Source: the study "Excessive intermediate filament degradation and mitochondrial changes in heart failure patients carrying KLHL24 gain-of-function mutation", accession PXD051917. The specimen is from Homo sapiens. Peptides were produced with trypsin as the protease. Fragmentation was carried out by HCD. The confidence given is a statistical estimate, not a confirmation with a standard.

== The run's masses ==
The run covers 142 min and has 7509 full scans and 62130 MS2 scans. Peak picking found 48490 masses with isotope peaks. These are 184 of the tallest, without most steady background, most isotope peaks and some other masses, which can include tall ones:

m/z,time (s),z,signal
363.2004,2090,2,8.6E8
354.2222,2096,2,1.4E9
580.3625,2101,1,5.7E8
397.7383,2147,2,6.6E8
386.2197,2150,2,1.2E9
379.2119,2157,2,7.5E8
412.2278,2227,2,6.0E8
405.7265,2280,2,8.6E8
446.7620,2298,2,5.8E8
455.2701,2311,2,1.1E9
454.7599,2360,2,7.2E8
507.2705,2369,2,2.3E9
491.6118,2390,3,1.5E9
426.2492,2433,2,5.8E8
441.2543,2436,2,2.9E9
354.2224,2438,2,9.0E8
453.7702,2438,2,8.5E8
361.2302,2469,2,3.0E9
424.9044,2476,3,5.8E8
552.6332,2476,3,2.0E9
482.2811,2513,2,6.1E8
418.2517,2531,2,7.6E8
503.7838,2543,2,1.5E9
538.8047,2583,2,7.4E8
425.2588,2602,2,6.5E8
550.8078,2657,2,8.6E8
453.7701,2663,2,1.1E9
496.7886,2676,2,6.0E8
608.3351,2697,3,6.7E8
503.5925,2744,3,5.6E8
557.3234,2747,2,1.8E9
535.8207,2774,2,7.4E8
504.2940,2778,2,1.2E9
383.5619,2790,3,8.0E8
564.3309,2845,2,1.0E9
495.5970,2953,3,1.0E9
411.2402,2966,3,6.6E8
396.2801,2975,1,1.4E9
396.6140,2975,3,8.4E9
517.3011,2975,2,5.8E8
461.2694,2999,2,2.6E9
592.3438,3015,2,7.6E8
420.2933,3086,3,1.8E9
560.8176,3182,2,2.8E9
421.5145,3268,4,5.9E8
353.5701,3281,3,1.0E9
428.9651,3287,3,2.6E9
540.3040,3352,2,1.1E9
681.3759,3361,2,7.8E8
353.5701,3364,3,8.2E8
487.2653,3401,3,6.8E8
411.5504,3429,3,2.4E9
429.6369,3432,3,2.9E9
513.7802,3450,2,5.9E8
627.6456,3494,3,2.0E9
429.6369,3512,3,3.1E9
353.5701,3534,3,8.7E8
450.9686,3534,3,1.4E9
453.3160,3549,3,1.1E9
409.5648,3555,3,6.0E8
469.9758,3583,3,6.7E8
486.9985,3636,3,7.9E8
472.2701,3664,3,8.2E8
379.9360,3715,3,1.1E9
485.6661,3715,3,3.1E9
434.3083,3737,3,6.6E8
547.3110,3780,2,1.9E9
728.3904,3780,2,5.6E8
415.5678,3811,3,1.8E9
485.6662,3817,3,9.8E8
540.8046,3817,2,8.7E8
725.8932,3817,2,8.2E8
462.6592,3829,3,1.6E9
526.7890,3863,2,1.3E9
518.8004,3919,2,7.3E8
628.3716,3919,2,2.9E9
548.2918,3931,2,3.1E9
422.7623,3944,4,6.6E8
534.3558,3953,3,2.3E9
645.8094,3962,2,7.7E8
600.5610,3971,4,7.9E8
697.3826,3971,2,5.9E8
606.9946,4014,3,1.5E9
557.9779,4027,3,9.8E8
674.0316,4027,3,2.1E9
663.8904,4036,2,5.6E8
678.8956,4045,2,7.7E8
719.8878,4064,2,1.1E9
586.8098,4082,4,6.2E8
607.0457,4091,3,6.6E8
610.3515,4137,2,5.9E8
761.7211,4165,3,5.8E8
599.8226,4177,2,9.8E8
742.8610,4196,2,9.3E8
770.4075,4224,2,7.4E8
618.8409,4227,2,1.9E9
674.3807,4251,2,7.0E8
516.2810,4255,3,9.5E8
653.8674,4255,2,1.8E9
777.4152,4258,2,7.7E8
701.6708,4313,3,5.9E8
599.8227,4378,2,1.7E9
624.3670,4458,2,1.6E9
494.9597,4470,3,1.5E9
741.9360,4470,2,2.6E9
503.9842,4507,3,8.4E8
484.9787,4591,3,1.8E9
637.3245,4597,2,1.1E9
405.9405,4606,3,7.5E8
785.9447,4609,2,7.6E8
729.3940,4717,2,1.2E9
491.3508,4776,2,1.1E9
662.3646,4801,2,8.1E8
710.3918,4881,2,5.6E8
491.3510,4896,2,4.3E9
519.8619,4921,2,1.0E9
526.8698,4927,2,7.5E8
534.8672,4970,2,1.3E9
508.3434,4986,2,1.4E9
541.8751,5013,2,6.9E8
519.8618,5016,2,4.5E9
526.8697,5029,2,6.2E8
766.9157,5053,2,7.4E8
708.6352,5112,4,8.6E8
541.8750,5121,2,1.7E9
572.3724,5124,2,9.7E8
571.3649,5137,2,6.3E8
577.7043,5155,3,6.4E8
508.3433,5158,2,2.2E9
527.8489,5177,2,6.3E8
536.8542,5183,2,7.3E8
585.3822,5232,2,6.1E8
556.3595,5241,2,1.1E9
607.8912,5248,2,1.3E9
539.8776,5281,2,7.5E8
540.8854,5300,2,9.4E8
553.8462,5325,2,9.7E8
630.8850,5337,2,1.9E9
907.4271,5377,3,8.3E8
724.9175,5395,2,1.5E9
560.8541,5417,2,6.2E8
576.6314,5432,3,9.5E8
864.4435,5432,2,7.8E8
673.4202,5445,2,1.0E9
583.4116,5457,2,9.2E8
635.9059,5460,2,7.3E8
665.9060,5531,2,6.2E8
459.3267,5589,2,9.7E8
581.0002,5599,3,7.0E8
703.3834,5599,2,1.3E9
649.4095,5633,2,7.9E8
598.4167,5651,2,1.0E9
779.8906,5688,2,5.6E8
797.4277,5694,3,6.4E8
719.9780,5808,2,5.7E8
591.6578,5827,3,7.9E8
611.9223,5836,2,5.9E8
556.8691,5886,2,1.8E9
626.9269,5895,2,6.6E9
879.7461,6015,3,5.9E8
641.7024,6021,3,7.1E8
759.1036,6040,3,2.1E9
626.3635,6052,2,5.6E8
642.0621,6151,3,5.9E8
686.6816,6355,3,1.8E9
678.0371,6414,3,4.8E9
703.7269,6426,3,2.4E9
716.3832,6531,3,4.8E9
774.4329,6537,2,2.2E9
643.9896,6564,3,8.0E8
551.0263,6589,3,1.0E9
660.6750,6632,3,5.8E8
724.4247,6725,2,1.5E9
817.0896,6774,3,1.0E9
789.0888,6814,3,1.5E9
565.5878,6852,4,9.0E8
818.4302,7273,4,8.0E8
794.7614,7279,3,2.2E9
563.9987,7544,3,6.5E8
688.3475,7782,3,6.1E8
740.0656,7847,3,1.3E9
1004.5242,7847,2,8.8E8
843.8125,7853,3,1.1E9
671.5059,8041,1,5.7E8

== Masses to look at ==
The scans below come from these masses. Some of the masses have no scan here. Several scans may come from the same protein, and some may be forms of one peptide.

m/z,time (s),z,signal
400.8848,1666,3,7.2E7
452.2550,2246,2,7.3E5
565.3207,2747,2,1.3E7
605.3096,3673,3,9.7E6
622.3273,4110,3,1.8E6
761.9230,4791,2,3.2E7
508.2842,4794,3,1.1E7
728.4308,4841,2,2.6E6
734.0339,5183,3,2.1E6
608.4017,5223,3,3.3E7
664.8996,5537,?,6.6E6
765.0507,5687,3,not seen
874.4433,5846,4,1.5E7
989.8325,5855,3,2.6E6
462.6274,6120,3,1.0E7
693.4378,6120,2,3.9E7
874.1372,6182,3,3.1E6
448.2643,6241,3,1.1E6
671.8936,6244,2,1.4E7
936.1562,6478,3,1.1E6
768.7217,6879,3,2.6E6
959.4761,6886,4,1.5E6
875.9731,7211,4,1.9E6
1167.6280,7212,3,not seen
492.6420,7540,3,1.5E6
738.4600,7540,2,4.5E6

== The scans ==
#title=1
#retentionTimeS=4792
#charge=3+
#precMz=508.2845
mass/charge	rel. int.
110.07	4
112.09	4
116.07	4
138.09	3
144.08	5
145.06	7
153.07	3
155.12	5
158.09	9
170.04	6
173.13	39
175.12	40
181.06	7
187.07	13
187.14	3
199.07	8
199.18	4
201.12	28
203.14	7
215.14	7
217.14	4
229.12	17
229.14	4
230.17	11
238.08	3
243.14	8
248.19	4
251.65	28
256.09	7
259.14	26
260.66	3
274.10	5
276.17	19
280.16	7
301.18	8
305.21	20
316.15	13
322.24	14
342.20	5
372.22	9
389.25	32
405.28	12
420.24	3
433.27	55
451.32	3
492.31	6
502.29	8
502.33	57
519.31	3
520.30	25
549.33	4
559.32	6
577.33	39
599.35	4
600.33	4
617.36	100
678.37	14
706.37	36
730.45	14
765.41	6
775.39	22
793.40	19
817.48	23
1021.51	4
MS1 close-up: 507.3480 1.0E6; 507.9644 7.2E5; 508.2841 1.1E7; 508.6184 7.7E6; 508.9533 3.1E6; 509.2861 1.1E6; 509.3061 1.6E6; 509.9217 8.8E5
Ions assigned: 175.12 y1 +R, 276.17 y2 +T, 389.25 y3 +I, 502.33 y4 +I, 617.36 y5 +D, 730.45 y6 +I, 817.48 y7 +S, 433.27 b1 +(tmtpro)-Q, 520.30 b2 +S, 577.33 b3 +G, 706.37 b4 +E, 793.40 b5 +S, 1021.51 b7 +ID, 158.09 y1-NH3, 259.14 y2-NH3, 372.22 y3-NH3, 599.35 y5-H2O, 600.33 y5-NH3, 502.29 b2-H2O, 559.32 b3-H2O, 775.39 b5-H2O, 405.28 a1, 492.31 a2, 549.33 a3, 678.37 a4, 765.41 a5, 145.06 internal SG, 173.13 internal SI-CO, 187.07 internal GE, 187.14 internal IT-CO, 201.12 internal SI, 215.14 internal IT, 229.12 internal ID, 256.09 internal SGE-H2O, 274.10 internal SGE, 316.15 internal SID, 342.20 internal IDI, 112.09 imm R-NH3, 305.21 whole tag
Candidates: {"(tmtpro)-QSGESIDIITR": "99%"}
From: DNA damage-binding protein 1 (DDB1, Q16531)

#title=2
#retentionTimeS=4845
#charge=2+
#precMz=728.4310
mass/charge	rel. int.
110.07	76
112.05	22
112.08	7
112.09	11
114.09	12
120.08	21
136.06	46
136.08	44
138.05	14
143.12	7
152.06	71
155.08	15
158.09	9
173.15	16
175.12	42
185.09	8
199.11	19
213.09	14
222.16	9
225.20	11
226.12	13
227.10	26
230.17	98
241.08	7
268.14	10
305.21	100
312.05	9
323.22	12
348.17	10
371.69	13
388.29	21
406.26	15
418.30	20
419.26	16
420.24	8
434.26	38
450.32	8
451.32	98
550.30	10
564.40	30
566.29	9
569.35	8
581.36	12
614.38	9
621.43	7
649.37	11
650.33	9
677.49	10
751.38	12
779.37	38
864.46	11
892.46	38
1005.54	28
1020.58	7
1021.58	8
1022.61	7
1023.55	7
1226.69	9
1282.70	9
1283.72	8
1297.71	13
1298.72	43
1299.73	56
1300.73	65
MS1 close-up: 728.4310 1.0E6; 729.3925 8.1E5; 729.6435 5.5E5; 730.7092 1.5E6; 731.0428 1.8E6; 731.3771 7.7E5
Ions assigned: 451.32 y1 +K(tmtpro), 564.40 y2 +L, 677.49 y3 +L, 1022.61 y6 +SEE, 434.26 b1 +(tmtpro)-E, 650.33 b3 +SE, 779.37 b4 +E, 892.46 b5 +L, 1005.54 b6 +L, 406.26 a1, 751.38 a4, 864.46 a5, 305.21 whole tag
Candidates: {"(tmtpro)-ESEELLK(tmtpro)": "80%", "(tmtpro)-ESEEILK(tmtpro)": "15%"}
Mass alone cannot separate the I and L versions.
From: Centriolar coiled-coil protein of 110 kDa (CCP110, O43303) (or a close relative)

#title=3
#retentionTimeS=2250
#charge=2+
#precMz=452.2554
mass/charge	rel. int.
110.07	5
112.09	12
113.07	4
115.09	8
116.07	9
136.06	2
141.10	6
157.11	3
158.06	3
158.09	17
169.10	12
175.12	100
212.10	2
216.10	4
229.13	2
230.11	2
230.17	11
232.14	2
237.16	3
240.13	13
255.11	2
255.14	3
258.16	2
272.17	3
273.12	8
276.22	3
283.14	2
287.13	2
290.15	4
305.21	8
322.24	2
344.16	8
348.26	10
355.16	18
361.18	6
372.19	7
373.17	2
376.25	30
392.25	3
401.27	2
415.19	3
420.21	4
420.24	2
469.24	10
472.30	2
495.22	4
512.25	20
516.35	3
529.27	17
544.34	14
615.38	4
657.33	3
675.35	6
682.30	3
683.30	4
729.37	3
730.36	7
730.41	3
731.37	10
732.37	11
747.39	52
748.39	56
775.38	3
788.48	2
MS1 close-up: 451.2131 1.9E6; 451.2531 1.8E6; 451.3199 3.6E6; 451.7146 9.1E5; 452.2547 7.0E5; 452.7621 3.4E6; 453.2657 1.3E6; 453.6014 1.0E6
Ions assigned: no ion series assigned
Candidates: no peptide assigned

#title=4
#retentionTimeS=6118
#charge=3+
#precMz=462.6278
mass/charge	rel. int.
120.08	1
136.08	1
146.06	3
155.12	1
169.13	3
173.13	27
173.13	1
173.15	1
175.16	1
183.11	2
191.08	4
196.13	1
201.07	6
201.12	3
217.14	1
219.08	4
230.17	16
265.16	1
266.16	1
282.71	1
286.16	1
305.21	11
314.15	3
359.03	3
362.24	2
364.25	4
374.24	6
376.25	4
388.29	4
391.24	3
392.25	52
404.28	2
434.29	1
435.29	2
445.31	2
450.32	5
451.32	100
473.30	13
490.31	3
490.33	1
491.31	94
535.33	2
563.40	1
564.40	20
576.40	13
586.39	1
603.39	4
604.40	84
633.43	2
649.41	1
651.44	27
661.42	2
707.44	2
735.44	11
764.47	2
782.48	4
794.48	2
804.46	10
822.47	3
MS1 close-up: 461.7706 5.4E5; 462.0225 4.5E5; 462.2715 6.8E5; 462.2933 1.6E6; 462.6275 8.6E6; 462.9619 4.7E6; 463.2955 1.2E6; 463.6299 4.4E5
Ions assigned: 451.32 y1 +K(tmtpro), 564.40 y2 +L, 282.71 y2²⁺, 651.44 y3 +S, 782.48 y4 +M, 392.25 b1 +(tmtpro)-S, 491.31 b2 +V, 604.40 b3 +L, 735.44 b4 +M, 822.47 b5 +S, 434.29 y1-NH3, 633.43 y3-H2O, 764.47 y4-H2O, 473.30 b2-H2O, 586.39 b3-H2O, 804.46 b5-H2O, 364.25 a1, 576.40 a3, 707.44 a4, 794.48 a5, 173.13 internal SL-CO, 183.11 internal SL-H2O, 191.08 internal MS-CO, 201.07 internal MS-H2O, 201.12 internal SL, 219.08 internal MS, 305.21 whole tag
Candidates: {"(tmtpro)-SVLMSLK(tmtpro)": "99%"}
From: Clathrin light chain B (CLTB, P09497)

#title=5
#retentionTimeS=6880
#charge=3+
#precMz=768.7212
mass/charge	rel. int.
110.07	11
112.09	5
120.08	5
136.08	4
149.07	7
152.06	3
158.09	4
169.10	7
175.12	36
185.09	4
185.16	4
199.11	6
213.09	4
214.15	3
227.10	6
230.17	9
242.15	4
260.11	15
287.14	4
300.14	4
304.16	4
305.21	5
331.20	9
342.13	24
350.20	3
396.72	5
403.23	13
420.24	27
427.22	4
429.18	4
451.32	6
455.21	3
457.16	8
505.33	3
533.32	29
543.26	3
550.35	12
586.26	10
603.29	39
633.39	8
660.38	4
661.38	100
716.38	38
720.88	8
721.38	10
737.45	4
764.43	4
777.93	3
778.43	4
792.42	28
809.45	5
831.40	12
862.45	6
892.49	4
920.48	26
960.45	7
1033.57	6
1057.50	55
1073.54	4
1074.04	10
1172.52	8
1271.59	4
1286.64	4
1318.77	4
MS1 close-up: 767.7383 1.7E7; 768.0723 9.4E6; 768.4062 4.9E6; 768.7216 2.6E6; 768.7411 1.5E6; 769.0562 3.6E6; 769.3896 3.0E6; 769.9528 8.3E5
Ions assigned: 175.12 y1 +R, 304.16 y2 +E, 603.29 y5 +PAM, 716.38 y6 +I, 831.40 y7 +D, 960.45 y8 +E, 1057.50 y9 +P, 1172.52 y10 +D, 1271.59 y11 +V, 420.24 b1 +(tmtpro)-D, 533.32 b2 +L, 661.38 b3 +Q, 792.42 b4 +M, 920.48 b5 +Q, 1033.57 b6 +L, 158.09 y1-NH3, 287.14 y2-NH3, 586.26 y5-NH3, 505.33 a2, 633.39 a3, 764.43 a4, 892.49 a5, 169.10 internal PA, 185.09 internal DP-CO, 199.11 internal PE-CO, 213.09 internal DP, 214.15 internal LQ-CO, 227.10 internal PE, 242.15 internal LQ, 260.11 internal QM, 300.14 internal PAM, 342.13 internal DPE, 429.18 internal PAME, 455.21 internal PEDI, 457.16 internal DPED, 112.09 imm R-NH3, 305.21 whole tag
Candidates: {"(tmtpro)-DLQMQLVDPEDIPAMER": "99%"}
From: Myomegalin (PDE4DIP, Q5VU43)

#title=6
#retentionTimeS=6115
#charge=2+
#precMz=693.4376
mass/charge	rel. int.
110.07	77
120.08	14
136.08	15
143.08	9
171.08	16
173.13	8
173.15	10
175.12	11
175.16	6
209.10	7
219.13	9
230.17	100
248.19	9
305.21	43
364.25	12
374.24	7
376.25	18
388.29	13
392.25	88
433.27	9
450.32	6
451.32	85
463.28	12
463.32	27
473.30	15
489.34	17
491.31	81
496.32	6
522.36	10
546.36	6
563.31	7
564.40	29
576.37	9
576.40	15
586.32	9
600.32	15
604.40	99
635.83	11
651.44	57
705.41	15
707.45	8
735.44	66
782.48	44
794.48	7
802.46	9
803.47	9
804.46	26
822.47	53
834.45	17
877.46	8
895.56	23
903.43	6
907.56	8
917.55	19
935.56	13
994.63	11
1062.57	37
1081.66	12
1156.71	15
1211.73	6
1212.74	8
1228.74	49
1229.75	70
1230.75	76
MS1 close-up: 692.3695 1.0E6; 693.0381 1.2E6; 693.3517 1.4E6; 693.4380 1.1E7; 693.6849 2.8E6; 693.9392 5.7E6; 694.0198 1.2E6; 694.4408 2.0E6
Same neutral mass as scan 4, at another charge and at about the same time. The peaks in common include scan 4's b2, b3, b4, b5, y1, y2, y3 and y4.
Ions assigned: 451.32 y1 +K(tmtpro), 564.40 y2 +L, 651.44 y3 +S, 782.48 y4 +M, 895.56 y5 +L, 994.63 y6 +V, 392.25 b1 +(tmtpro)-S, 491.31 b2 +V, 604.40 b3 +L, 735.44 b4 +M, 822.47 b5 +S, 935.56 b6 +L, 473.30 b2-H2O, 804.46 b5-H2O, 917.55 b6-H2O, 364.25 a1, 463.32 a2, 576.40 a3, 707.45 a4, 794.48 a5, 907.56 a6, 305.21 whole tag
Candidates: {"(tmtpro)-SVLMSLK(tmtpro)": "99%"}
From: Clathrin light chain B (CLTB, P09497)

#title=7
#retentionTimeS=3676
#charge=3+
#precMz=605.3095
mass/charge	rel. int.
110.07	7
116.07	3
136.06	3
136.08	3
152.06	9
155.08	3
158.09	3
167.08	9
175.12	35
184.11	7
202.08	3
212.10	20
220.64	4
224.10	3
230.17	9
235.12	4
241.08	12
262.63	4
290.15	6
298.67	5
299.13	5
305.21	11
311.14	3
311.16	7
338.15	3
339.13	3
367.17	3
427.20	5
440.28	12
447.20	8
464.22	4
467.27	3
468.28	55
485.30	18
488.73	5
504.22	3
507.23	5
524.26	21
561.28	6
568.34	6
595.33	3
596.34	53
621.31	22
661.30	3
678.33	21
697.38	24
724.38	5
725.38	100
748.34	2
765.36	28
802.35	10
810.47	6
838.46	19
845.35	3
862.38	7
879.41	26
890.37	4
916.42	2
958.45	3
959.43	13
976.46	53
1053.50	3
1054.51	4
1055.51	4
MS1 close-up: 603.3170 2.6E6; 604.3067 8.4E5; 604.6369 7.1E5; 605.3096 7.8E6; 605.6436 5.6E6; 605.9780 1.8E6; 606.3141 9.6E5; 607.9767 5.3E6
Ions assigned: 175.12 y1 +R, 290.15 y2 +D, 427.20 y3 +H, 524.26 y4 +P, 262.63 y4²⁺, 621.31 y5 +P, 311.16 y5²⁺, 678.33 y6 +G, 765.36 y7 +S, 879.41 y8 +N, 976.46 y9 +P, 488.73 y9²⁺, 468.28 b1 +(tmtpro)-Y, 596.34 b2 +Q, 725.38 b3 +E, 838.46 b4 +L, 158.09 y1-NH3, 507.23 y4-NH3, 661.30 y6-NH3, 748.34 y7-NH3, 862.38 y8-NH3, 958.45 y9-H2O, 959.43 y9-NH3, 440.28 a1, 568.34 a2, 697.38 a3, 810.47 a4, 155.08 internal GP, 184.11 internal PN-CO, 202.08 internal NS, 212.10 internal PN, 235.12 internal PH, 299.13 internal PNS, 447.20 internal PPHD, 110.07 imm H, 136.08 imm Y, 305.21 whole tag
Candidates: {"(tmtpro)-YQELPNSGPPHDR": "99%"}
From: Interferon-induced, double-stranded RNA-activated protein kinase (EIF2AK2, P19525)

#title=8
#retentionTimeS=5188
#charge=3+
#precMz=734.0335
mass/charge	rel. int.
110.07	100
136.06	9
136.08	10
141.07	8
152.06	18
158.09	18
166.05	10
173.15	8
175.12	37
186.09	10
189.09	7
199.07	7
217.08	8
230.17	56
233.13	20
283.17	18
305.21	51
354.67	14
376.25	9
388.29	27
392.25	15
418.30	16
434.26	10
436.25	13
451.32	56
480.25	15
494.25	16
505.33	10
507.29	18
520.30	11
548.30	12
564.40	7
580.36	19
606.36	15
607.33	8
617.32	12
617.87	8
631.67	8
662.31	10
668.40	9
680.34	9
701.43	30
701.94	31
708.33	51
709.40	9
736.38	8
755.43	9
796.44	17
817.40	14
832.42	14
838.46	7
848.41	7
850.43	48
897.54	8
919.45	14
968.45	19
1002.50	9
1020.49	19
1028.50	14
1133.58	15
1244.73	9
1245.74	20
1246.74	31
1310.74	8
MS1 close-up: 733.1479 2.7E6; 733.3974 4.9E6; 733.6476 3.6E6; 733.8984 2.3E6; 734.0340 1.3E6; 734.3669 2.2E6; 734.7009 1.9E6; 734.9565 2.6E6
Ions assigned: 175.12 y1 +R, 662.31 y5, 832.42 y7 +GI, 919.45 y8 +S, 1020.49 y9 +T, 1133.58 y10 +I, 434.26 b1 +(tmtpro)-E, 548.30 b2 +N, 708.33 b3 +C(cam), 968.45 b5 +PY, 158.09 y1-NH3, 520.30 a2, 680.34 a3, 136.08 imm Y, 305.21 whole tag
Candidates: {"(tmtpro)-ENC(cam)PYVITSGITEQER": "99%"}
From: Centriolar coiled-coil protein of 110 kDa (CCP110, O43303)
Probable co-eluting peptide: (tmtpro)-MAVEDHLK(tmtpro)TEEELSEEK(tmtpro)/4 at m/z 733.15, with 451.32 y1, 507.29 b2, 580.36 y2, 606.36 b3, 709.40 y3, 796.44 y4, 850.43 b5

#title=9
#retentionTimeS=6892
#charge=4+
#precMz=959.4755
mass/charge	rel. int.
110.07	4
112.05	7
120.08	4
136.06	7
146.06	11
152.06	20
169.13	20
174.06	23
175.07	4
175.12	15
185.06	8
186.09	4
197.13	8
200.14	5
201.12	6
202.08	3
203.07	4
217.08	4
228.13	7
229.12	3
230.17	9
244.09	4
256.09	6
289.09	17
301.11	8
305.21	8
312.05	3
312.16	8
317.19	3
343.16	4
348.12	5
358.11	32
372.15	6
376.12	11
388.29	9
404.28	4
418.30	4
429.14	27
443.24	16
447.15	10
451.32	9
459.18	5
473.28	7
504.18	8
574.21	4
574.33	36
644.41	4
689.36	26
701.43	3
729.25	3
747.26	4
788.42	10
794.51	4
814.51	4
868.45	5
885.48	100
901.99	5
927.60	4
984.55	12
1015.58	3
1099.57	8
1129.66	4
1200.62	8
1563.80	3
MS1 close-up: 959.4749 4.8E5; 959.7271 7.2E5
Ions assigned: 175.12 y1 +R, 317.19 y3 +AA, 473.28 y5 +GV, 574.33 y6 +T, 689.36 y7 +D, 788.42 y8 +V, 885.48 y9 +P, 443.24 y9²⁺, 984.55 y10 +V, 1099.57 y11 +D, 1200.62 y12 +T, 174.06 b1 +(ac)-M, 289.09 b2 +D, 376.12 b3 +S, 447.15 b4 +A, 504.18 b5 +G, 747.26 b7 +QD, 868.45 y9-NH3, 358.11 b3-H2O, 429.14 b4-H2O, 729.25 b7-H2O, 146.06 a1, 348.12 a3, 169.13 internal VP-CO, 175.07 internal DS-CO, 185.06 internal DS-H2O, 186.09 internal GQ, 197.13 internal VP, 200.14 internal IN-CO, 201.12 internal LS, 202.08 internal NS, 203.07 internal DS, 217.08 internal TD, 228.13 internal IN, 229.12 internal DI, 244.09 internal QD, 301.11 internal GQD, 312.16 internal DVP, 343.16 internal DIN, 372.15 internal AGQD, 644.41 internal PNK(tmtpro), 701.43 internal PNK(tmtpro)G, 814.51 internal PNK(tmtpro)GL, 927.60 internal PNK(tmtpro)GLL, 305.21 whole tag
Candidates: {"(ac)-MDSAGQDINLNSPNK(tmtpro)GLLSDSMTDVPVDTGVAAR": "90%"}
From: Tumor protein D54 (TPD52L2, O43399)

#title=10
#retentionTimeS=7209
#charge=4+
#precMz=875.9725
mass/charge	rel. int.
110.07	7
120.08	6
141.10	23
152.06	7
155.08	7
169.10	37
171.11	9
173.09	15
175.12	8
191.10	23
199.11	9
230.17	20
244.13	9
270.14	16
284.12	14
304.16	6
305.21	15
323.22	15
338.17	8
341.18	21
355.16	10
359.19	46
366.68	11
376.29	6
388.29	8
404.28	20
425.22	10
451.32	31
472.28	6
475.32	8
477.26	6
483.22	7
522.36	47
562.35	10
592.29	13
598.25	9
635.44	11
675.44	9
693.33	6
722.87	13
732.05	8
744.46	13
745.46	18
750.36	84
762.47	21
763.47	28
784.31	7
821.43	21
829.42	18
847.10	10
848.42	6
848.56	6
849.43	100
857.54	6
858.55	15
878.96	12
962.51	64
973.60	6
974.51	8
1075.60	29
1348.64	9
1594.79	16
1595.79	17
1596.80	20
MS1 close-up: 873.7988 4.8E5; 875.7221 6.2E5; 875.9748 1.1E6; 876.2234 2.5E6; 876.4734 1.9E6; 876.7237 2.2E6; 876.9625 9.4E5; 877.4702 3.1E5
Ions assigned: 191.10 y2 +TA, 359.19 y4 +PA, 472.28 y5 +I, 477.26 b2 +(tmtpro)-GD, 592.29 b3 +D, 693.33 b4 +T, 750.36 b5 +G, 849.43 b6 +V, 962.51 b7 +L, 1075.60 b8 +L, 173.09 y2-H2O, 244.13 y3-H2O, 341.18 y4-H2O, 821.43 a6, 270.14 internal PAT, 284.12 internal PGE, 355.16 internal PGEA, 483.22 internal PGEAQ, 598.25 internal PGEAQD, 305.21 whole tag
Candidates: {"(tmtpro)-GDDTGVLLPTPGEAQDADLK(tmtpro)DVNVIPATA": "90%"}
From: IgG receptor FcRn large subunit p51 (FCGRT, P55899)

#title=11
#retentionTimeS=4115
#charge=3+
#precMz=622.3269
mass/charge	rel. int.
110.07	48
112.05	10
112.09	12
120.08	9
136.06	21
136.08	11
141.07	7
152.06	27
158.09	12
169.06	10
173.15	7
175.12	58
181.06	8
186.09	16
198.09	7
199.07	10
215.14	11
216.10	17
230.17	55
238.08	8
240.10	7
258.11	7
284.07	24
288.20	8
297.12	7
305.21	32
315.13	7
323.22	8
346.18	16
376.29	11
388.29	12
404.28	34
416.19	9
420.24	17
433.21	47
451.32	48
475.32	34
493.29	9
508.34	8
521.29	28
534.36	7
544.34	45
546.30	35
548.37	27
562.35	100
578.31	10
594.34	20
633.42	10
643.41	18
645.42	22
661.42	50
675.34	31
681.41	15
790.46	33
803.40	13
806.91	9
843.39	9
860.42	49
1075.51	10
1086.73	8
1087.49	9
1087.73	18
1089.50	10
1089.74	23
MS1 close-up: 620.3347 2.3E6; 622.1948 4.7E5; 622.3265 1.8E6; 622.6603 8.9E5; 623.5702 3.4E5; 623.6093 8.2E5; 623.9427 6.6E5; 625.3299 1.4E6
Ions assigned: 175.12 y1 +R, 346.18 y3 +GN, 433.21 y4 +S, 546.30 y5 +I, 675.34 y6 +E, 803.40 y7 +Q, 860.42 y8 +G, 1075.51 y10 +SQ, 404.28 b1 +(tmtpro)-V, 475.32 b2 +A, 562.35 b3 +S, 661.42 b4 +V, 790.46 b5 +E, 158.09 y1-NH3, 416.19 y4-NH3, 843.39 y8-NH3, 544.34 b3-H2O, 643.41 b4-H2O, 376.29 a1, 534.36 a3, 633.42 a4, 186.09 internal QG, 198.09 internal SQ-H2O, 216.10 internal SQ, 240.10 internal QE-H2O, 258.11 internal QE, 297.12 internal GQE-H2O, 315.13 internal GQE, 112.09 imm R-NH3, 305.21 whole tag
Candidates: {"(tmtpro)-VASVESQGQEISGNR": "99%"}
From: Myomegalin (PDE4DIP, Q5VU43)

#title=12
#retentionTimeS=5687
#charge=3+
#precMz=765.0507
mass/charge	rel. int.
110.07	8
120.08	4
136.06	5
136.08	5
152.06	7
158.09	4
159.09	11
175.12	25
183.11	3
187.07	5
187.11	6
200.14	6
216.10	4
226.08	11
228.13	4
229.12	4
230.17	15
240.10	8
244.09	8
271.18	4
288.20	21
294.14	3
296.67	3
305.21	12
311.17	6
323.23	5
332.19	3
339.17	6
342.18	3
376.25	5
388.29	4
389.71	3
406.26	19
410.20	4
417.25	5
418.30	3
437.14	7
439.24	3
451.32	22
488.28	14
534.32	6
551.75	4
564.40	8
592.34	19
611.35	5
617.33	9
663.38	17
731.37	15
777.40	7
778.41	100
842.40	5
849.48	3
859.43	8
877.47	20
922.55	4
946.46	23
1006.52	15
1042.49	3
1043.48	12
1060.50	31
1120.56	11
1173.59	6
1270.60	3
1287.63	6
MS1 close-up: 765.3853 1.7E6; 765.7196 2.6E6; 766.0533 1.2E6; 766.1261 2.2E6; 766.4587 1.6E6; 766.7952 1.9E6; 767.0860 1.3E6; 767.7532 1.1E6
Ions assigned: 175.12 y1 +R, 288.20 y2 +L, 417.25 y3 +E, 488.28 y4 +A, 617.33 y5 +E, 731.37 y6 +N, 859.43 y7 +Q, 946.46 y8 +S, 1060.50 y9 +N, 1173.59 y10 +L, 1287.63 y11 +N, 406.26 b1 +(tmtpro)-T, 592.34 b2 +W, 663.38 b3 +A, 778.41 b4 +D, 877.47 b5 +V, 1006.52 b6 +E, 1120.56 b7 +N, 158.09 y1-NH3, 271.18 y2-NH3, 842.40 y7-NH3, 1042.49 y9-H2O, 1043.48 y9-NH3, 1270.60 y11-NH3, 849.48 a5, 187.07 internal AD, 200.14 internal NL-CO, 216.10 internal SQ, 226.08 internal EN-H2O, 228.13 internal NL, 229.12 internal VE, 244.09 internal EN, 342.18 internal NLN, 159.09 imm W, 305.21 whole tag
Candidates: {"(tmtpro)-TWADVENLNSQNEAELR": "99%"}
From: Myomegalin (PDE4DIP, Q5VU43)

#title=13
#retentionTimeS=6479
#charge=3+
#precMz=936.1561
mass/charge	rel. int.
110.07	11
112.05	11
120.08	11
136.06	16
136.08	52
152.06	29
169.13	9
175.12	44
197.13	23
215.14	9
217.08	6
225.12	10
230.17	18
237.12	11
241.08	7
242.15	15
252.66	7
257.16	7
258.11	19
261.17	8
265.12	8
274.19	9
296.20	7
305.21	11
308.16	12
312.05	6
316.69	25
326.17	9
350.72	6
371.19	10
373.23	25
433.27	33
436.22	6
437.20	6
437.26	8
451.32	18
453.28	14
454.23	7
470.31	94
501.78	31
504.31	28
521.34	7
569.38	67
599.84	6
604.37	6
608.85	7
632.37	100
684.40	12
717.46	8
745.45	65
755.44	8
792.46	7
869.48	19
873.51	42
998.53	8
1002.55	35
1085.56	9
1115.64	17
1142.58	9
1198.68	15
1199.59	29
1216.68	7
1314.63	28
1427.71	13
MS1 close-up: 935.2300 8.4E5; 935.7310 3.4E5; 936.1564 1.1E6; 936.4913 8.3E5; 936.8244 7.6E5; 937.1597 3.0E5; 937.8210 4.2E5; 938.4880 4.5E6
Ions assigned: 175.12 y1 +R, 274.19 y2 +V, 470.31 y4 +PV, 569.38 y5 +V, 684.40 y6 +D, 755.44 y7 +A, 869.48 y8 +N, 998.53 y9 +E, 1085.56 y10 +S, 1142.58 y11 +G, 1199.59 y12 +G, 1314.63 y13 +N(deam), 1427.71 y14 +L, 433.27 b1 +(tmtpro)-Q, 504.31 b2 +A, 632.37 b3 +Q, 745.45 b4 +L, 873.51 b5 +Q, 1002.55 b6 +E, 1115.64 b7 +L, 1216.68 b8 +T, 257.16 y2-NH3, 453.28 y4-NH3, 1198.68 b8-H2O, 604.37 a3, 717.46 a4, 169.13 internal VP-CO, 197.13 internal VP, 215.14 internal LT, 217.08 internal SE, 237.12 internal TY-CO, 242.15 internal QL, 258.11 internal QE, 265.12 internal TY, 296.20 internal VPV, 371.19 internal LQE, 136.08 imm Y, 305.21 whole tag
Candidates: {"(tmtpro)-QAQLQELTYLN(deam)GGSENADVPVVR": "99%"}
From: KH domain-containing, RNA-binding, signal transduction-associated protein 3 (KHDRBS3, O75525)

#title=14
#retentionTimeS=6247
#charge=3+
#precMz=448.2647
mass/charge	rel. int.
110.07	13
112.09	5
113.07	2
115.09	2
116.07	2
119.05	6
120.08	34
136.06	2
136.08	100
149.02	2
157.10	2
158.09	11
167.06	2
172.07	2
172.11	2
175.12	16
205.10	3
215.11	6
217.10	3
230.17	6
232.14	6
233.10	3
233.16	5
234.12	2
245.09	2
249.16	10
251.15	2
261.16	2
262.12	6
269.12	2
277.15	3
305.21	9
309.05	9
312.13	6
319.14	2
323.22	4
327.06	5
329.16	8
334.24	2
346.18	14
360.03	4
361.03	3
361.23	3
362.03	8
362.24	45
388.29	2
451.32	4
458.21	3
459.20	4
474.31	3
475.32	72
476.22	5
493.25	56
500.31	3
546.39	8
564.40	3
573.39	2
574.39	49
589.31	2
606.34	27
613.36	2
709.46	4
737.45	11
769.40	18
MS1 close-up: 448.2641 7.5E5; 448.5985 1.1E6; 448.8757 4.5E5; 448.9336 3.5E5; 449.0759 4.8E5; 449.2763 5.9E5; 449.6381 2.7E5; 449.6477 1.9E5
Ions assigned: 175.12 y1 +R, 232.14 y2 +G, 346.18 y3 +N, 493.25 y4 +F, 606.34 y5 +I, 769.40 y6 +Y, 362.24 b1 +(tmtpro)-G, 475.32 b2 +I, 574.39 b3 +V, 737.45 b4 +Y, 158.09 y1-NH3, 215.11 y2-NH3, 329.16 y3-NH3, 476.22 y4-NH3, 589.31 y5-NH3, 334.24 a1, 546.39 a3, 709.46 a4, 172.07 internal NG, 233.16 internal IF-CO, 234.12 internal FN-CO, 249.16 internal YI-CO, 261.16 internal IF, 262.12 internal FN, 277.15 internal YI, 319.14 internal FNG, 112.09 imm R-NH3, 120.08 imm F, 136.08 imm Y, 305.21 whole tag
Candidates: {"(tmtpro)-GIVYIFNGR": "99%"}
From: Integrin alpha-V (ITGAV, P06756)

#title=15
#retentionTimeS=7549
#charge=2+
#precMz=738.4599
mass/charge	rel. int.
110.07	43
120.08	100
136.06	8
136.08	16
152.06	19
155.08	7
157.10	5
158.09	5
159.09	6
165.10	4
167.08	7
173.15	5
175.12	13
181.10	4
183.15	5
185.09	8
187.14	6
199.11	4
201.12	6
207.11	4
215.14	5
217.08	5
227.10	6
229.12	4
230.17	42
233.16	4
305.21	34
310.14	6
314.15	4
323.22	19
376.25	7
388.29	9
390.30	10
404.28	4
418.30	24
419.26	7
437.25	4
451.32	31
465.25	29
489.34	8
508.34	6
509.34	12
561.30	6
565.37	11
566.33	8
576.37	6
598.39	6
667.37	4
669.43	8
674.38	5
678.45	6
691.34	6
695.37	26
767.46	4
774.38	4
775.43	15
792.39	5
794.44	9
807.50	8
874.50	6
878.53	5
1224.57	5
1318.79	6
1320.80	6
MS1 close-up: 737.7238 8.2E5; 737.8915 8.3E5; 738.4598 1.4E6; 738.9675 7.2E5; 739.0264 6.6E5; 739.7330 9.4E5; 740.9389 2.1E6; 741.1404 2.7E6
Ions assigned: 451.32 y1 +K(tmtpro), 598.39 y2 +F, 669.43 y3 +A, 418.30 b1 +(tmtpro)-L, 565.37 b2 +F, 678.45 b3 +L, 807.50 b4 +E, 878.53 b5 +A, 390.30 a1, 120.08 imm F, 305.21 whole tag
Candidates: {"(tmtpro)-LFLEAFK(tmtpro)": "99%"}
From: IgG receptor FcRn large subunit p51 (FCGRT, P55899)

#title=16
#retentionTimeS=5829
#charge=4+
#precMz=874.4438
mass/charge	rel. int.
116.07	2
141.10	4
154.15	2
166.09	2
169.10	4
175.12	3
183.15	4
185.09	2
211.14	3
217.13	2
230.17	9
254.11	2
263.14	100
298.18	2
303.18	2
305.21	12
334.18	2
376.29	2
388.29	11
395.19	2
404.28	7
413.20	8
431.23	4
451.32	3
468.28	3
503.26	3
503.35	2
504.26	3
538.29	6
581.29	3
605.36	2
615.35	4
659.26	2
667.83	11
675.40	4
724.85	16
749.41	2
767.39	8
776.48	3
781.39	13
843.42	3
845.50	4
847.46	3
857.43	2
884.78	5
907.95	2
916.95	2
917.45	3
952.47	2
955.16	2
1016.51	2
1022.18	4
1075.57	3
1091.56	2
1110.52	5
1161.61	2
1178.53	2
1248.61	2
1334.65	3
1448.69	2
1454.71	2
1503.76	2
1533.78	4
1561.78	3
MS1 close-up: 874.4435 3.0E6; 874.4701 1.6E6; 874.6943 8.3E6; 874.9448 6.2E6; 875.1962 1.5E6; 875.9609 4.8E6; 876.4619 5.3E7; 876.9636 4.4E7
Ions assigned: 166.09 y1 +F, 263.14 y2 +P, 334.18 y3 +A, 431.23 y4 +P, 843.42 y8, 404.28 b1 +(tmtpro)-V, 503.35 b2 +V, 675.40 b4 +GD, 1075.57 b7 +REN(deam), 538.29 b7²⁺, 1334.65 b10 +GSD, 667.83 b10²⁺, 1448.69 b11 +N, 724.85 b11²⁺, 1561.78 b12 +L, 781.39 b12²⁺, 916.95 b15²⁺ +PSS, 952.47 b16²⁺ +A, 1110.52 b20²⁺, 884.78 b21³⁺ +K(tmtpro), 1022.18 b25³⁺, 907.95 b15-H2O²⁺, 376.29 a1, 1533.78 a12, 141.10 internal PA-CO, 169.10 internal PA, 183.15 internal LP-CO, 185.09 internal PS, 211.14 internal LP, 298.18 internal LPS, 413.20 internal PLSD, 581.29 internal PLSDPA, 605.36 internal GDK(tmtpro), 305.21 whole tag, 917.45 b15²⁺ isotope
Candidates: {"(tmtpro)-VVGDREN(deam)GSDNLPSSAGSGDK(tmtpro)PLSDPAPF": "98%"}
From: Tumor protein D54 (TPD52L2, O43399)

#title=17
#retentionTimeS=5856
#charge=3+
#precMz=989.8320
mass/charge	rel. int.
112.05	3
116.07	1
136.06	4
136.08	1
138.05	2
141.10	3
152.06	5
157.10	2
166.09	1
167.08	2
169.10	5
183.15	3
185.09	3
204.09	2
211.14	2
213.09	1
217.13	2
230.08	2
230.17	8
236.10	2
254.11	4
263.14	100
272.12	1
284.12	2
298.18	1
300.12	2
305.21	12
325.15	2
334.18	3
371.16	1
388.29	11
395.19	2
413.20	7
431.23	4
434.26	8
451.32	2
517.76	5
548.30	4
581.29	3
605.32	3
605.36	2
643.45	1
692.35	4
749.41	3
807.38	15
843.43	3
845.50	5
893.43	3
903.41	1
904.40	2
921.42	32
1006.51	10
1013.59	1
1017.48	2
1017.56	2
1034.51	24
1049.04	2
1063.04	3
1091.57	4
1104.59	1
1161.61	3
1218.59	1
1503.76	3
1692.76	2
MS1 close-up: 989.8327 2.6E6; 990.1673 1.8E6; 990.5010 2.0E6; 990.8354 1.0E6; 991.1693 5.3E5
Compared with scan 16, the neutral mass is about 527.27 Da lighter. Shared peaks include scan 16's y1, y2, y3, y4 and y8. Moved by the same mass: scan 16's b7 to 548.30 (b2 here), b10 to 807.38 (b5 here), b11 to 921.42 (b6 here), b12 to 1034.51 (b7 here).
Ions assigned: 166.09 y1 +F, 263.14 y2 +P, 334.18 y3 +A, 431.23 y4 +P, 843.43 y8, 434.26 b1 +(tmtpro)-E, 548.30 b2 +N, 605.32 b3 +G, 692.35 b4 +S, 807.38 b5 +D, 921.42 b6 +N, 1034.51 b7 +L, 1218.59 b9 +PS, 1692.76 b15, 1063.04 b16²⁺ +K(tmtpro), 903.41 b6-H2O, 904.40 b6-NH3, 1017.48 b7-NH3, 893.43 a6, 1006.51 a7, 141.10 internal PA-CO, 157.10 internal PS-CO, 167.08 internal PS-H2O, 169.10 internal PA, 183.15 internal LP-CO, 185.09 internal PS, 211.14 internal LP, 213.09 internal DP, 230.08 internal DN, 254.11 internal PSS-H2O, 272.12 internal PSS, 284.12 internal DPA, 298.18 internal LPS, 300.12 internal SDP, 371.16 internal SDPA, 413.20 internal PLSD, 581.29 internal PLSDPA, 605.36 internal GDK(tmtpro), 643.45 internal K(tmtpro)PL, 305.21 whole tag
Candidates: {"(tmtpro)-ENGSDNLPSSAGSGDK(tmtpro)PLSDPAPF": "99%"}
From: Tumor protein D54 (TPD52L2, O43399)

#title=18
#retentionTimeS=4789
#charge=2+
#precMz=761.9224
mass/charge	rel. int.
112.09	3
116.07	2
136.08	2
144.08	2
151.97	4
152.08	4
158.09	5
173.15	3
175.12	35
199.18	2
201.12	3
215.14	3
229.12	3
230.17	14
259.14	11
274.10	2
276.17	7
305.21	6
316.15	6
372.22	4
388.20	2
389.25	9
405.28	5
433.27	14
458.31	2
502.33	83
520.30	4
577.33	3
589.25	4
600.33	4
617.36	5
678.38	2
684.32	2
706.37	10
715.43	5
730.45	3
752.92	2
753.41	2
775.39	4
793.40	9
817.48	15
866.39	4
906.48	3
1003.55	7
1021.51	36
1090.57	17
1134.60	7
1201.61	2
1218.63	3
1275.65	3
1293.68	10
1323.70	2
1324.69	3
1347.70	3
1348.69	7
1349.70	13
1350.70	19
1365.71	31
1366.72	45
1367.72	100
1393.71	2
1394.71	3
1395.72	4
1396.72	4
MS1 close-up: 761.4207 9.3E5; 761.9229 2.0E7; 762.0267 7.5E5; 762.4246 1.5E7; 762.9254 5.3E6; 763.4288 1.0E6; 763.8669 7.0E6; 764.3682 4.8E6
Same neutral mass as scan 1, in a different charge state and at about the same time. The peaks in common include scan 1's b7, y1, y2, y3, y4, y5, y6 and y7.
Ions assigned: 175.12 y1 +R, 276.17 y2 +T, 389.25 y3 +I, 502.33 y4 +I, 617.36 y5 +D, 730.45 y6 +I, 817.48 y7 +S, 1003.55 y9 +GE, 1090.57 y10 +S, 433.27 b1 +(tmtpro)-Q, 520.30 b2 +S, 577.33 b3 +G, 706.37 b4 +E, 793.40 b5 +S, 906.48 b6 +I, 1021.51 b7 +D, 1134.60 b8 +I, 158.09 y1-NH3, 259.14 y2-NH3, 372.22 y3-NH3, 600.33 y5-NH3, 775.39 b5-H2O, 405.28 a1, 678.38 a4, 752.92 parent-H2O²⁺, 753.41 parent-NH3²⁺, 201.12 internal SI, 215.14 internal IT, 229.12 internal ID, 274.10 internal SGE, 316.15 internal SID, 112.09 imm R-NH3, 305.21 whole tag
Candidates: {"(tmtpro)-QSGESIDIITR": "99%"}
From: DNA damage-binding protein 1 (DDB1, Q16531)

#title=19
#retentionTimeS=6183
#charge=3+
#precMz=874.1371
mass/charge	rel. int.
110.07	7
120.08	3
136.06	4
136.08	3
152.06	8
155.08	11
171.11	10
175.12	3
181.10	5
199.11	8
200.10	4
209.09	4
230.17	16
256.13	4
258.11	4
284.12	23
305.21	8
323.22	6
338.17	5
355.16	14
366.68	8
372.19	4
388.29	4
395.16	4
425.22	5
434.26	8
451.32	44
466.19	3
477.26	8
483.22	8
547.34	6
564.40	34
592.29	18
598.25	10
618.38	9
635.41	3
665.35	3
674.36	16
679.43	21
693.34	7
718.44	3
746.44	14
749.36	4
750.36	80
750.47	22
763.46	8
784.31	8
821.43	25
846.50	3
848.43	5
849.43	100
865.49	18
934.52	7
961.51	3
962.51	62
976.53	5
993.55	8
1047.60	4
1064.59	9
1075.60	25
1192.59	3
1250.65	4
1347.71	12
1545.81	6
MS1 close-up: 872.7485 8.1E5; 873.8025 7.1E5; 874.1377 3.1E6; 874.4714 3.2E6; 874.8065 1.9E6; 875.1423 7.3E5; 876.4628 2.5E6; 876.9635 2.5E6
Compared with scan 10, this peptide measures about 880.47 Da lighter. The peaks in common include scan 10's b2, b3, b4, b5, b6, b7 and b8.
Ions assigned: 451.32 y1 +K(tmtpro), 564.40 y2 +L, 679.43 y3 +D, 750.47 y4 +A, 865.49 y5 +D, 993.55 y6 +Q, 1064.59 y7 +A, 1250.65 y9 +GE, 1347.71 y10 +P, 674.36 y10²⁺, 1545.81 y12 +PT, 477.26 b2 +(tmtpro)-GD, 592.29 b3 +D, 693.34 b4 +T, 750.36 b5 +G, 849.43 b6 +V, 962.51 b7 +L, 1075.60 b8 +L, 976.53 y6-NH3, 665.35 y10-H2O²⁺, 821.43 y13-NH3²⁺, 934.52 a7, 1047.60 a8, 155.08 internal PG, 171.11 internal PT-CO, 181.10 internal PT-H2O, 199.11 internal PT, 200.10 internal AQ, 256.13 internal TPG, 258.11 internal GEA, 284.12 internal PGE, 355.16 internal PGEA, 483.22 internal PGEAQ, 598.25 internal PGEAQD, 305.21 whole tag
Candidates: {"(tmtpro)-GDDTGVLLPTPGEAQDADLK(tmtpro)": "99%"}
From: IgG receptor FcRn large subunit p51 (FCGRT, P55899)

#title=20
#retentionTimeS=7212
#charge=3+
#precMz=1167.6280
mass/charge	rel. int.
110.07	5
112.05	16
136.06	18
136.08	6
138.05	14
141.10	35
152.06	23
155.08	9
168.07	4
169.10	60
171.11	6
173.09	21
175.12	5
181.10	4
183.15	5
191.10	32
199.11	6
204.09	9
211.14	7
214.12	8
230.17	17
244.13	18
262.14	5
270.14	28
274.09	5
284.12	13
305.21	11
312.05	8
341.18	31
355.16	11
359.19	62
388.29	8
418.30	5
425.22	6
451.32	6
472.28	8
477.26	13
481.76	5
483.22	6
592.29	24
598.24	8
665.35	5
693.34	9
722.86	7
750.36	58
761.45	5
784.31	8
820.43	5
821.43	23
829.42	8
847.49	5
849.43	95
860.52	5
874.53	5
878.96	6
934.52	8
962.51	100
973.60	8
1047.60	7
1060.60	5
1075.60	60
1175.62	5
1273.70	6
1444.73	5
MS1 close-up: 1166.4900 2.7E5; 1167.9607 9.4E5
The same neutral mass as scan 10, at another charge and at about the same time. Recurring here: scan 10's b4, b5, b6, b7, b8, y2, y4 and y5.
Ions assigned: 191.10 y2 +TA, 262.14 y3 +A, 359.19 y4 +P, 472.28 y5 +I, 477.26 b2 +(tmtpro)-GD, 592.29 b3 +D, 693.34 b4 +T, 750.36 b5 +G, 849.43 b6 +V, 962.51 b7 +L, 1075.60 b8 +L, 1273.70 b10 +PT, 173.09 y2-H2O, 244.13 y3-H2O, 341.18 y4-H2O, 821.43 a6, 934.52 a7, 1047.60 a8, 141.10 internal PA-CO, 155.08 internal PG, 169.10 internal PA, 171.11 internal PT-CO, 181.10 internal PT-H2O, 183.15 internal LP-CO, 199.11 internal PT, 211.14 internal LP, 214.12 internal VN, 270.14 internal PAT, 284.12 internal PGE, 355.16 internal PGEA, 483.22 internal PGEAQ, 598.24 internal PGEAQD, 761.45 internal K(tmtpro)DVN, 305.21 whole tag
Candidates: {"(tmtpro)-GDDTGVLLPTPGEAQDADLK(tmtpro)DVNVIPATA": "90%"}
From: IgG receptor FcRn large subunit p51 (FCGRT, P55899)

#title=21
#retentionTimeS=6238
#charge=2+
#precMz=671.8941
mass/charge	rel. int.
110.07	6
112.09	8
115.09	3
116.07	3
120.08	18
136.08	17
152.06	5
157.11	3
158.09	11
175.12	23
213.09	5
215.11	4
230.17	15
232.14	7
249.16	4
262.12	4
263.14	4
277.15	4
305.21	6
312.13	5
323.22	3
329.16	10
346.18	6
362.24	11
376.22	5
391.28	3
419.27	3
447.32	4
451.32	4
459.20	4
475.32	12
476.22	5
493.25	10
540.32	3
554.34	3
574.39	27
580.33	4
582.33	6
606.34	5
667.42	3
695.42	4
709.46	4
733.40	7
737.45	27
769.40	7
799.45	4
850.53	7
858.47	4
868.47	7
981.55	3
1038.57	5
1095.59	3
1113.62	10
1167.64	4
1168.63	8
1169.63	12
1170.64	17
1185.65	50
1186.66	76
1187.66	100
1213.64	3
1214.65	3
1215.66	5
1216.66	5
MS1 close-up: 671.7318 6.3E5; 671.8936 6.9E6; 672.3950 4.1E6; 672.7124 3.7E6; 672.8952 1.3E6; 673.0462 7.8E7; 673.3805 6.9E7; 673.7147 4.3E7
Same neutral mass as scan 14, in a different charge state and at about the same time. The peaks in common include that scan's b3, b4, y1, y2, y3, y4, y5 and y6.
Ions assigned: 175.12 y1 +R, 232.14 y2 +G, 346.18 y3 +N, 493.25 y4 +F, 606.34 y5 +I, 769.40 y6 +Y, 868.47 y7 +V, 981.55 y8 +I, 362.24 b1 +(tmtpro)-G, 475.32 b2 +I, 574.39 b3 +V, 737.45 b4 +Y, 850.53 b5 +I, 157.11 y1-H2O, 158.09 y1-NH3, 215.11 y2-NH3, 329.16 y3-NH3, 476.22 y4-NH3, 447.32 a2, 709.46 a4, 376.22 internal IVY, 112.09 imm R-NH3, 120.08 imm F, 136.08 imm Y, 305.21 whole tag
Candidates: {"(tmtpro)-GIVYIFNGR": "99%"}
From: Integrin alpha-V (ITGAV, P06756)

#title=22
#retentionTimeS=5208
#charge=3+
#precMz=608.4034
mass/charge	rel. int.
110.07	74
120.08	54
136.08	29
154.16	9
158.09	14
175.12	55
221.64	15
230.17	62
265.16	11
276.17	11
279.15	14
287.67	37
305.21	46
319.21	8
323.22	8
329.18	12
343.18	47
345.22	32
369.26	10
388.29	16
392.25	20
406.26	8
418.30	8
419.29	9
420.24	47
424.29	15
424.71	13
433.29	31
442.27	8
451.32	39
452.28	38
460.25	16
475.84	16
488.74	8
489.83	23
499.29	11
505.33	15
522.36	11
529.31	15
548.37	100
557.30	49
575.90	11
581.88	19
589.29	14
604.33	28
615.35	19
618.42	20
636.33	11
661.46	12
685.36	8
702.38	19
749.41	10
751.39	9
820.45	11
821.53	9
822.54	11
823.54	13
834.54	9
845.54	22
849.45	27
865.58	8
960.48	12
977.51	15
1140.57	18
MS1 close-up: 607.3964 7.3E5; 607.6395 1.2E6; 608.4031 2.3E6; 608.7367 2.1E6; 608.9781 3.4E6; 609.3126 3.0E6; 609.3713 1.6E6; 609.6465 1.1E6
Ions assigned: 451.32 y1 +K(tmtpro), 548.37 y2 +P, 661.46 y3 +I, 845.54 y5 +PS, 369.26 b1²⁺ +(tmtpro)-K(tmtpro), 865.58 b2 +Q, 433.29 b2²⁺, 489.83 b3²⁺ +L, 581.88 b5²⁺ +PS, 424.29 b2-H2O²⁺, 305.21 whole tag
Candidates: {"(tmtpro)-K(tmtpro)QLPSIPK(tmtpro)": "99%"}
From: AKT-interacting protein (AKTIP, Q9H8T0)

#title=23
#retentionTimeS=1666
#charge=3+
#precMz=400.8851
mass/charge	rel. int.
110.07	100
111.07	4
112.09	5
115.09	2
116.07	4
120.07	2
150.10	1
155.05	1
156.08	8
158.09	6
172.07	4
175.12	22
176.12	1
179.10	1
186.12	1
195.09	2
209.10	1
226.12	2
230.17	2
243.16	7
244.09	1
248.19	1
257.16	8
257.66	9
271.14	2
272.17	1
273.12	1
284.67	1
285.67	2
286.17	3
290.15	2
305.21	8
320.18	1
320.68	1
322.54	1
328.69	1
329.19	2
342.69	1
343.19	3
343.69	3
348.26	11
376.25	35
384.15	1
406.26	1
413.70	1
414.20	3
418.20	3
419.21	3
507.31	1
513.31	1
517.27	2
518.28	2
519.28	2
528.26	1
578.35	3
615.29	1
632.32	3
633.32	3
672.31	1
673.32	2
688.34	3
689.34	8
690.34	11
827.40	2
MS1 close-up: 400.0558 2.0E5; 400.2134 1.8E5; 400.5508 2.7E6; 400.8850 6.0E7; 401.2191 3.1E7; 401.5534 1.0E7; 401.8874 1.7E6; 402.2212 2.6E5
Ions assigned: 175.12 y1 +R, 290.15 y2 +D, 418.20 y3 +Q, 517.27 y4 +V, 688.34 y6 +GN, 376.25 b1 +(tmtpro)-A, 513.31 b2 +H, 257.16 b2²⁺, 285.67 b3²⁺ +G, 342.69 b4²⁺ +N, 158.09 y1-NH3, 273.12 y2-NH3, 348.26 a1, 172.07 internal GN, 195.09 internal HG, 244.09 internal QD, 271.14 internal GNV, 110.07 imm H, 112.09 imm R-NH3, 305.21 whole tag
Candidates: {"(tmtpro)-AHGNVQDR": "99%"}
From: DNA damage-binding protein 1 (DDB1, Q16531)

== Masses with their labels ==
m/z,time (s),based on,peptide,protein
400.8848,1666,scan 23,(tmtpro)-AHGNVQDR,DDB1
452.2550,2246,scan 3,not assigned,-
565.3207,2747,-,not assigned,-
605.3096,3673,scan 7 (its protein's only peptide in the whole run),(tmtpro)-YQELPNSGPPHDR,EIF2AK2 (rests on one peptide)
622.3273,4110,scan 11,(tmtpro)-VASVESQGQEISGNR,PDE4DIP
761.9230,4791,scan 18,(tmtpro)-QSGESIDIITR,DDB1
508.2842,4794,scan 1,(tmtpro)-QSGESIDIITR,DDB1
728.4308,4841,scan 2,(tmtpro)-ESEELLK(tmtpro) (I or L uncertain),CCP110 (or a close relative)
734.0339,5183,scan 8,(tmtpro)-ENC(cam)PYVITSGITEQER,CCP110
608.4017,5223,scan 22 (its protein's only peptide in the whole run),(tmtpro)-K(tmtpro)QLPSIPK(tmtpro),AKTIP (rests on one peptide)
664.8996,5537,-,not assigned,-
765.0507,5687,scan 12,(tmtpro)-TWADVENLNSQNEAELR,PDE4DIP
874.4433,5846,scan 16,(tmtpro)-VVGDREN(deam)GSDNLPSSAGSGDK(tmtpro)PLSDPAPF,TPD52L2
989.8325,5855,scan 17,(tmtpro)-ENGSDNLPSSAGSGDK(tmtpro)PLSDPAPF,TPD52L2
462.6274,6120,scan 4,(tmtpro)-SVLMSLK(tmtpro),CLTB
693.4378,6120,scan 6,(tmtpro)-SVLMSLK(tmtpro),CLTB
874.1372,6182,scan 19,(tmtpro)-GDDTGVLLPTPGEAQDADLK(tmtpro),FCGRT
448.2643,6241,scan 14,(tmtpro)-GIVYIFNGR,ITGAV
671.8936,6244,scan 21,(tmtpro)-GIVYIFNGR,ITGAV
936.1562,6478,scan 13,(tmtpro)-QAQLQELTYLN(deam)GGSENADVPVVR,KHDRBS3
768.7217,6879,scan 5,(tmtpro)-DLQMQLVDPEDIPAMER,PDE4DIP
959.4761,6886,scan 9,(ac)-MDSAGQDINLNSPNK(tmtpro)GLLSDSMTDVPVDTGVAAR,TPD52L2
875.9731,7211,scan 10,(tmtpro)-GDDTGVLLPTPGEAQDADLK(tmtpro)DVNVIPATA,FCGRT
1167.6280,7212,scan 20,(tmtpro)-GDDTGVLLPTPGEAQDADLK(tmtpro)DVNVIPATA,FCGRT
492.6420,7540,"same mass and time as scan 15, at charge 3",(tmtpro)-LFLEAFK(tmtpro),FCGRT
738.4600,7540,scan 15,(tmtpro)-LFLEAFK(tmtpro),FCGRT

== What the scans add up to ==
- Scans 1, 18 and 23: 2 peptides of DNA damage-binding protein 1 (DDB1, Q16531). These scans cover residues 93-111 of its 1140 residues.
- Scans 2 and 8: 2 peptides of Centriolar coiled-coil protein of 110 kDa (CCP110, O43303). These scans cover residues 598-613 and 640-646 of its 1012 residues. 1 of the peptides could also come from a close relative.
- Scans 5, 11 and 12: 3 peptides of Myomegalin (PDE4DIP, Q5VU43). These scans cover residues 72-88, 813-829 and 841-855 of its 2346 residues.
- Scans 9, 16 and 17: 3 peptides of Tumor protein D54 (TPD52L2, O43399). These scans cover residues 1-34 and 178-206 of its 206 residues.
- Scans 10, 15, 19 and 20: 3 peptides of IgG receptor FcRn large subunit p51 (FCGRT, P55899). These scans cover residues 97-103 and 337-365 of its 365 residues.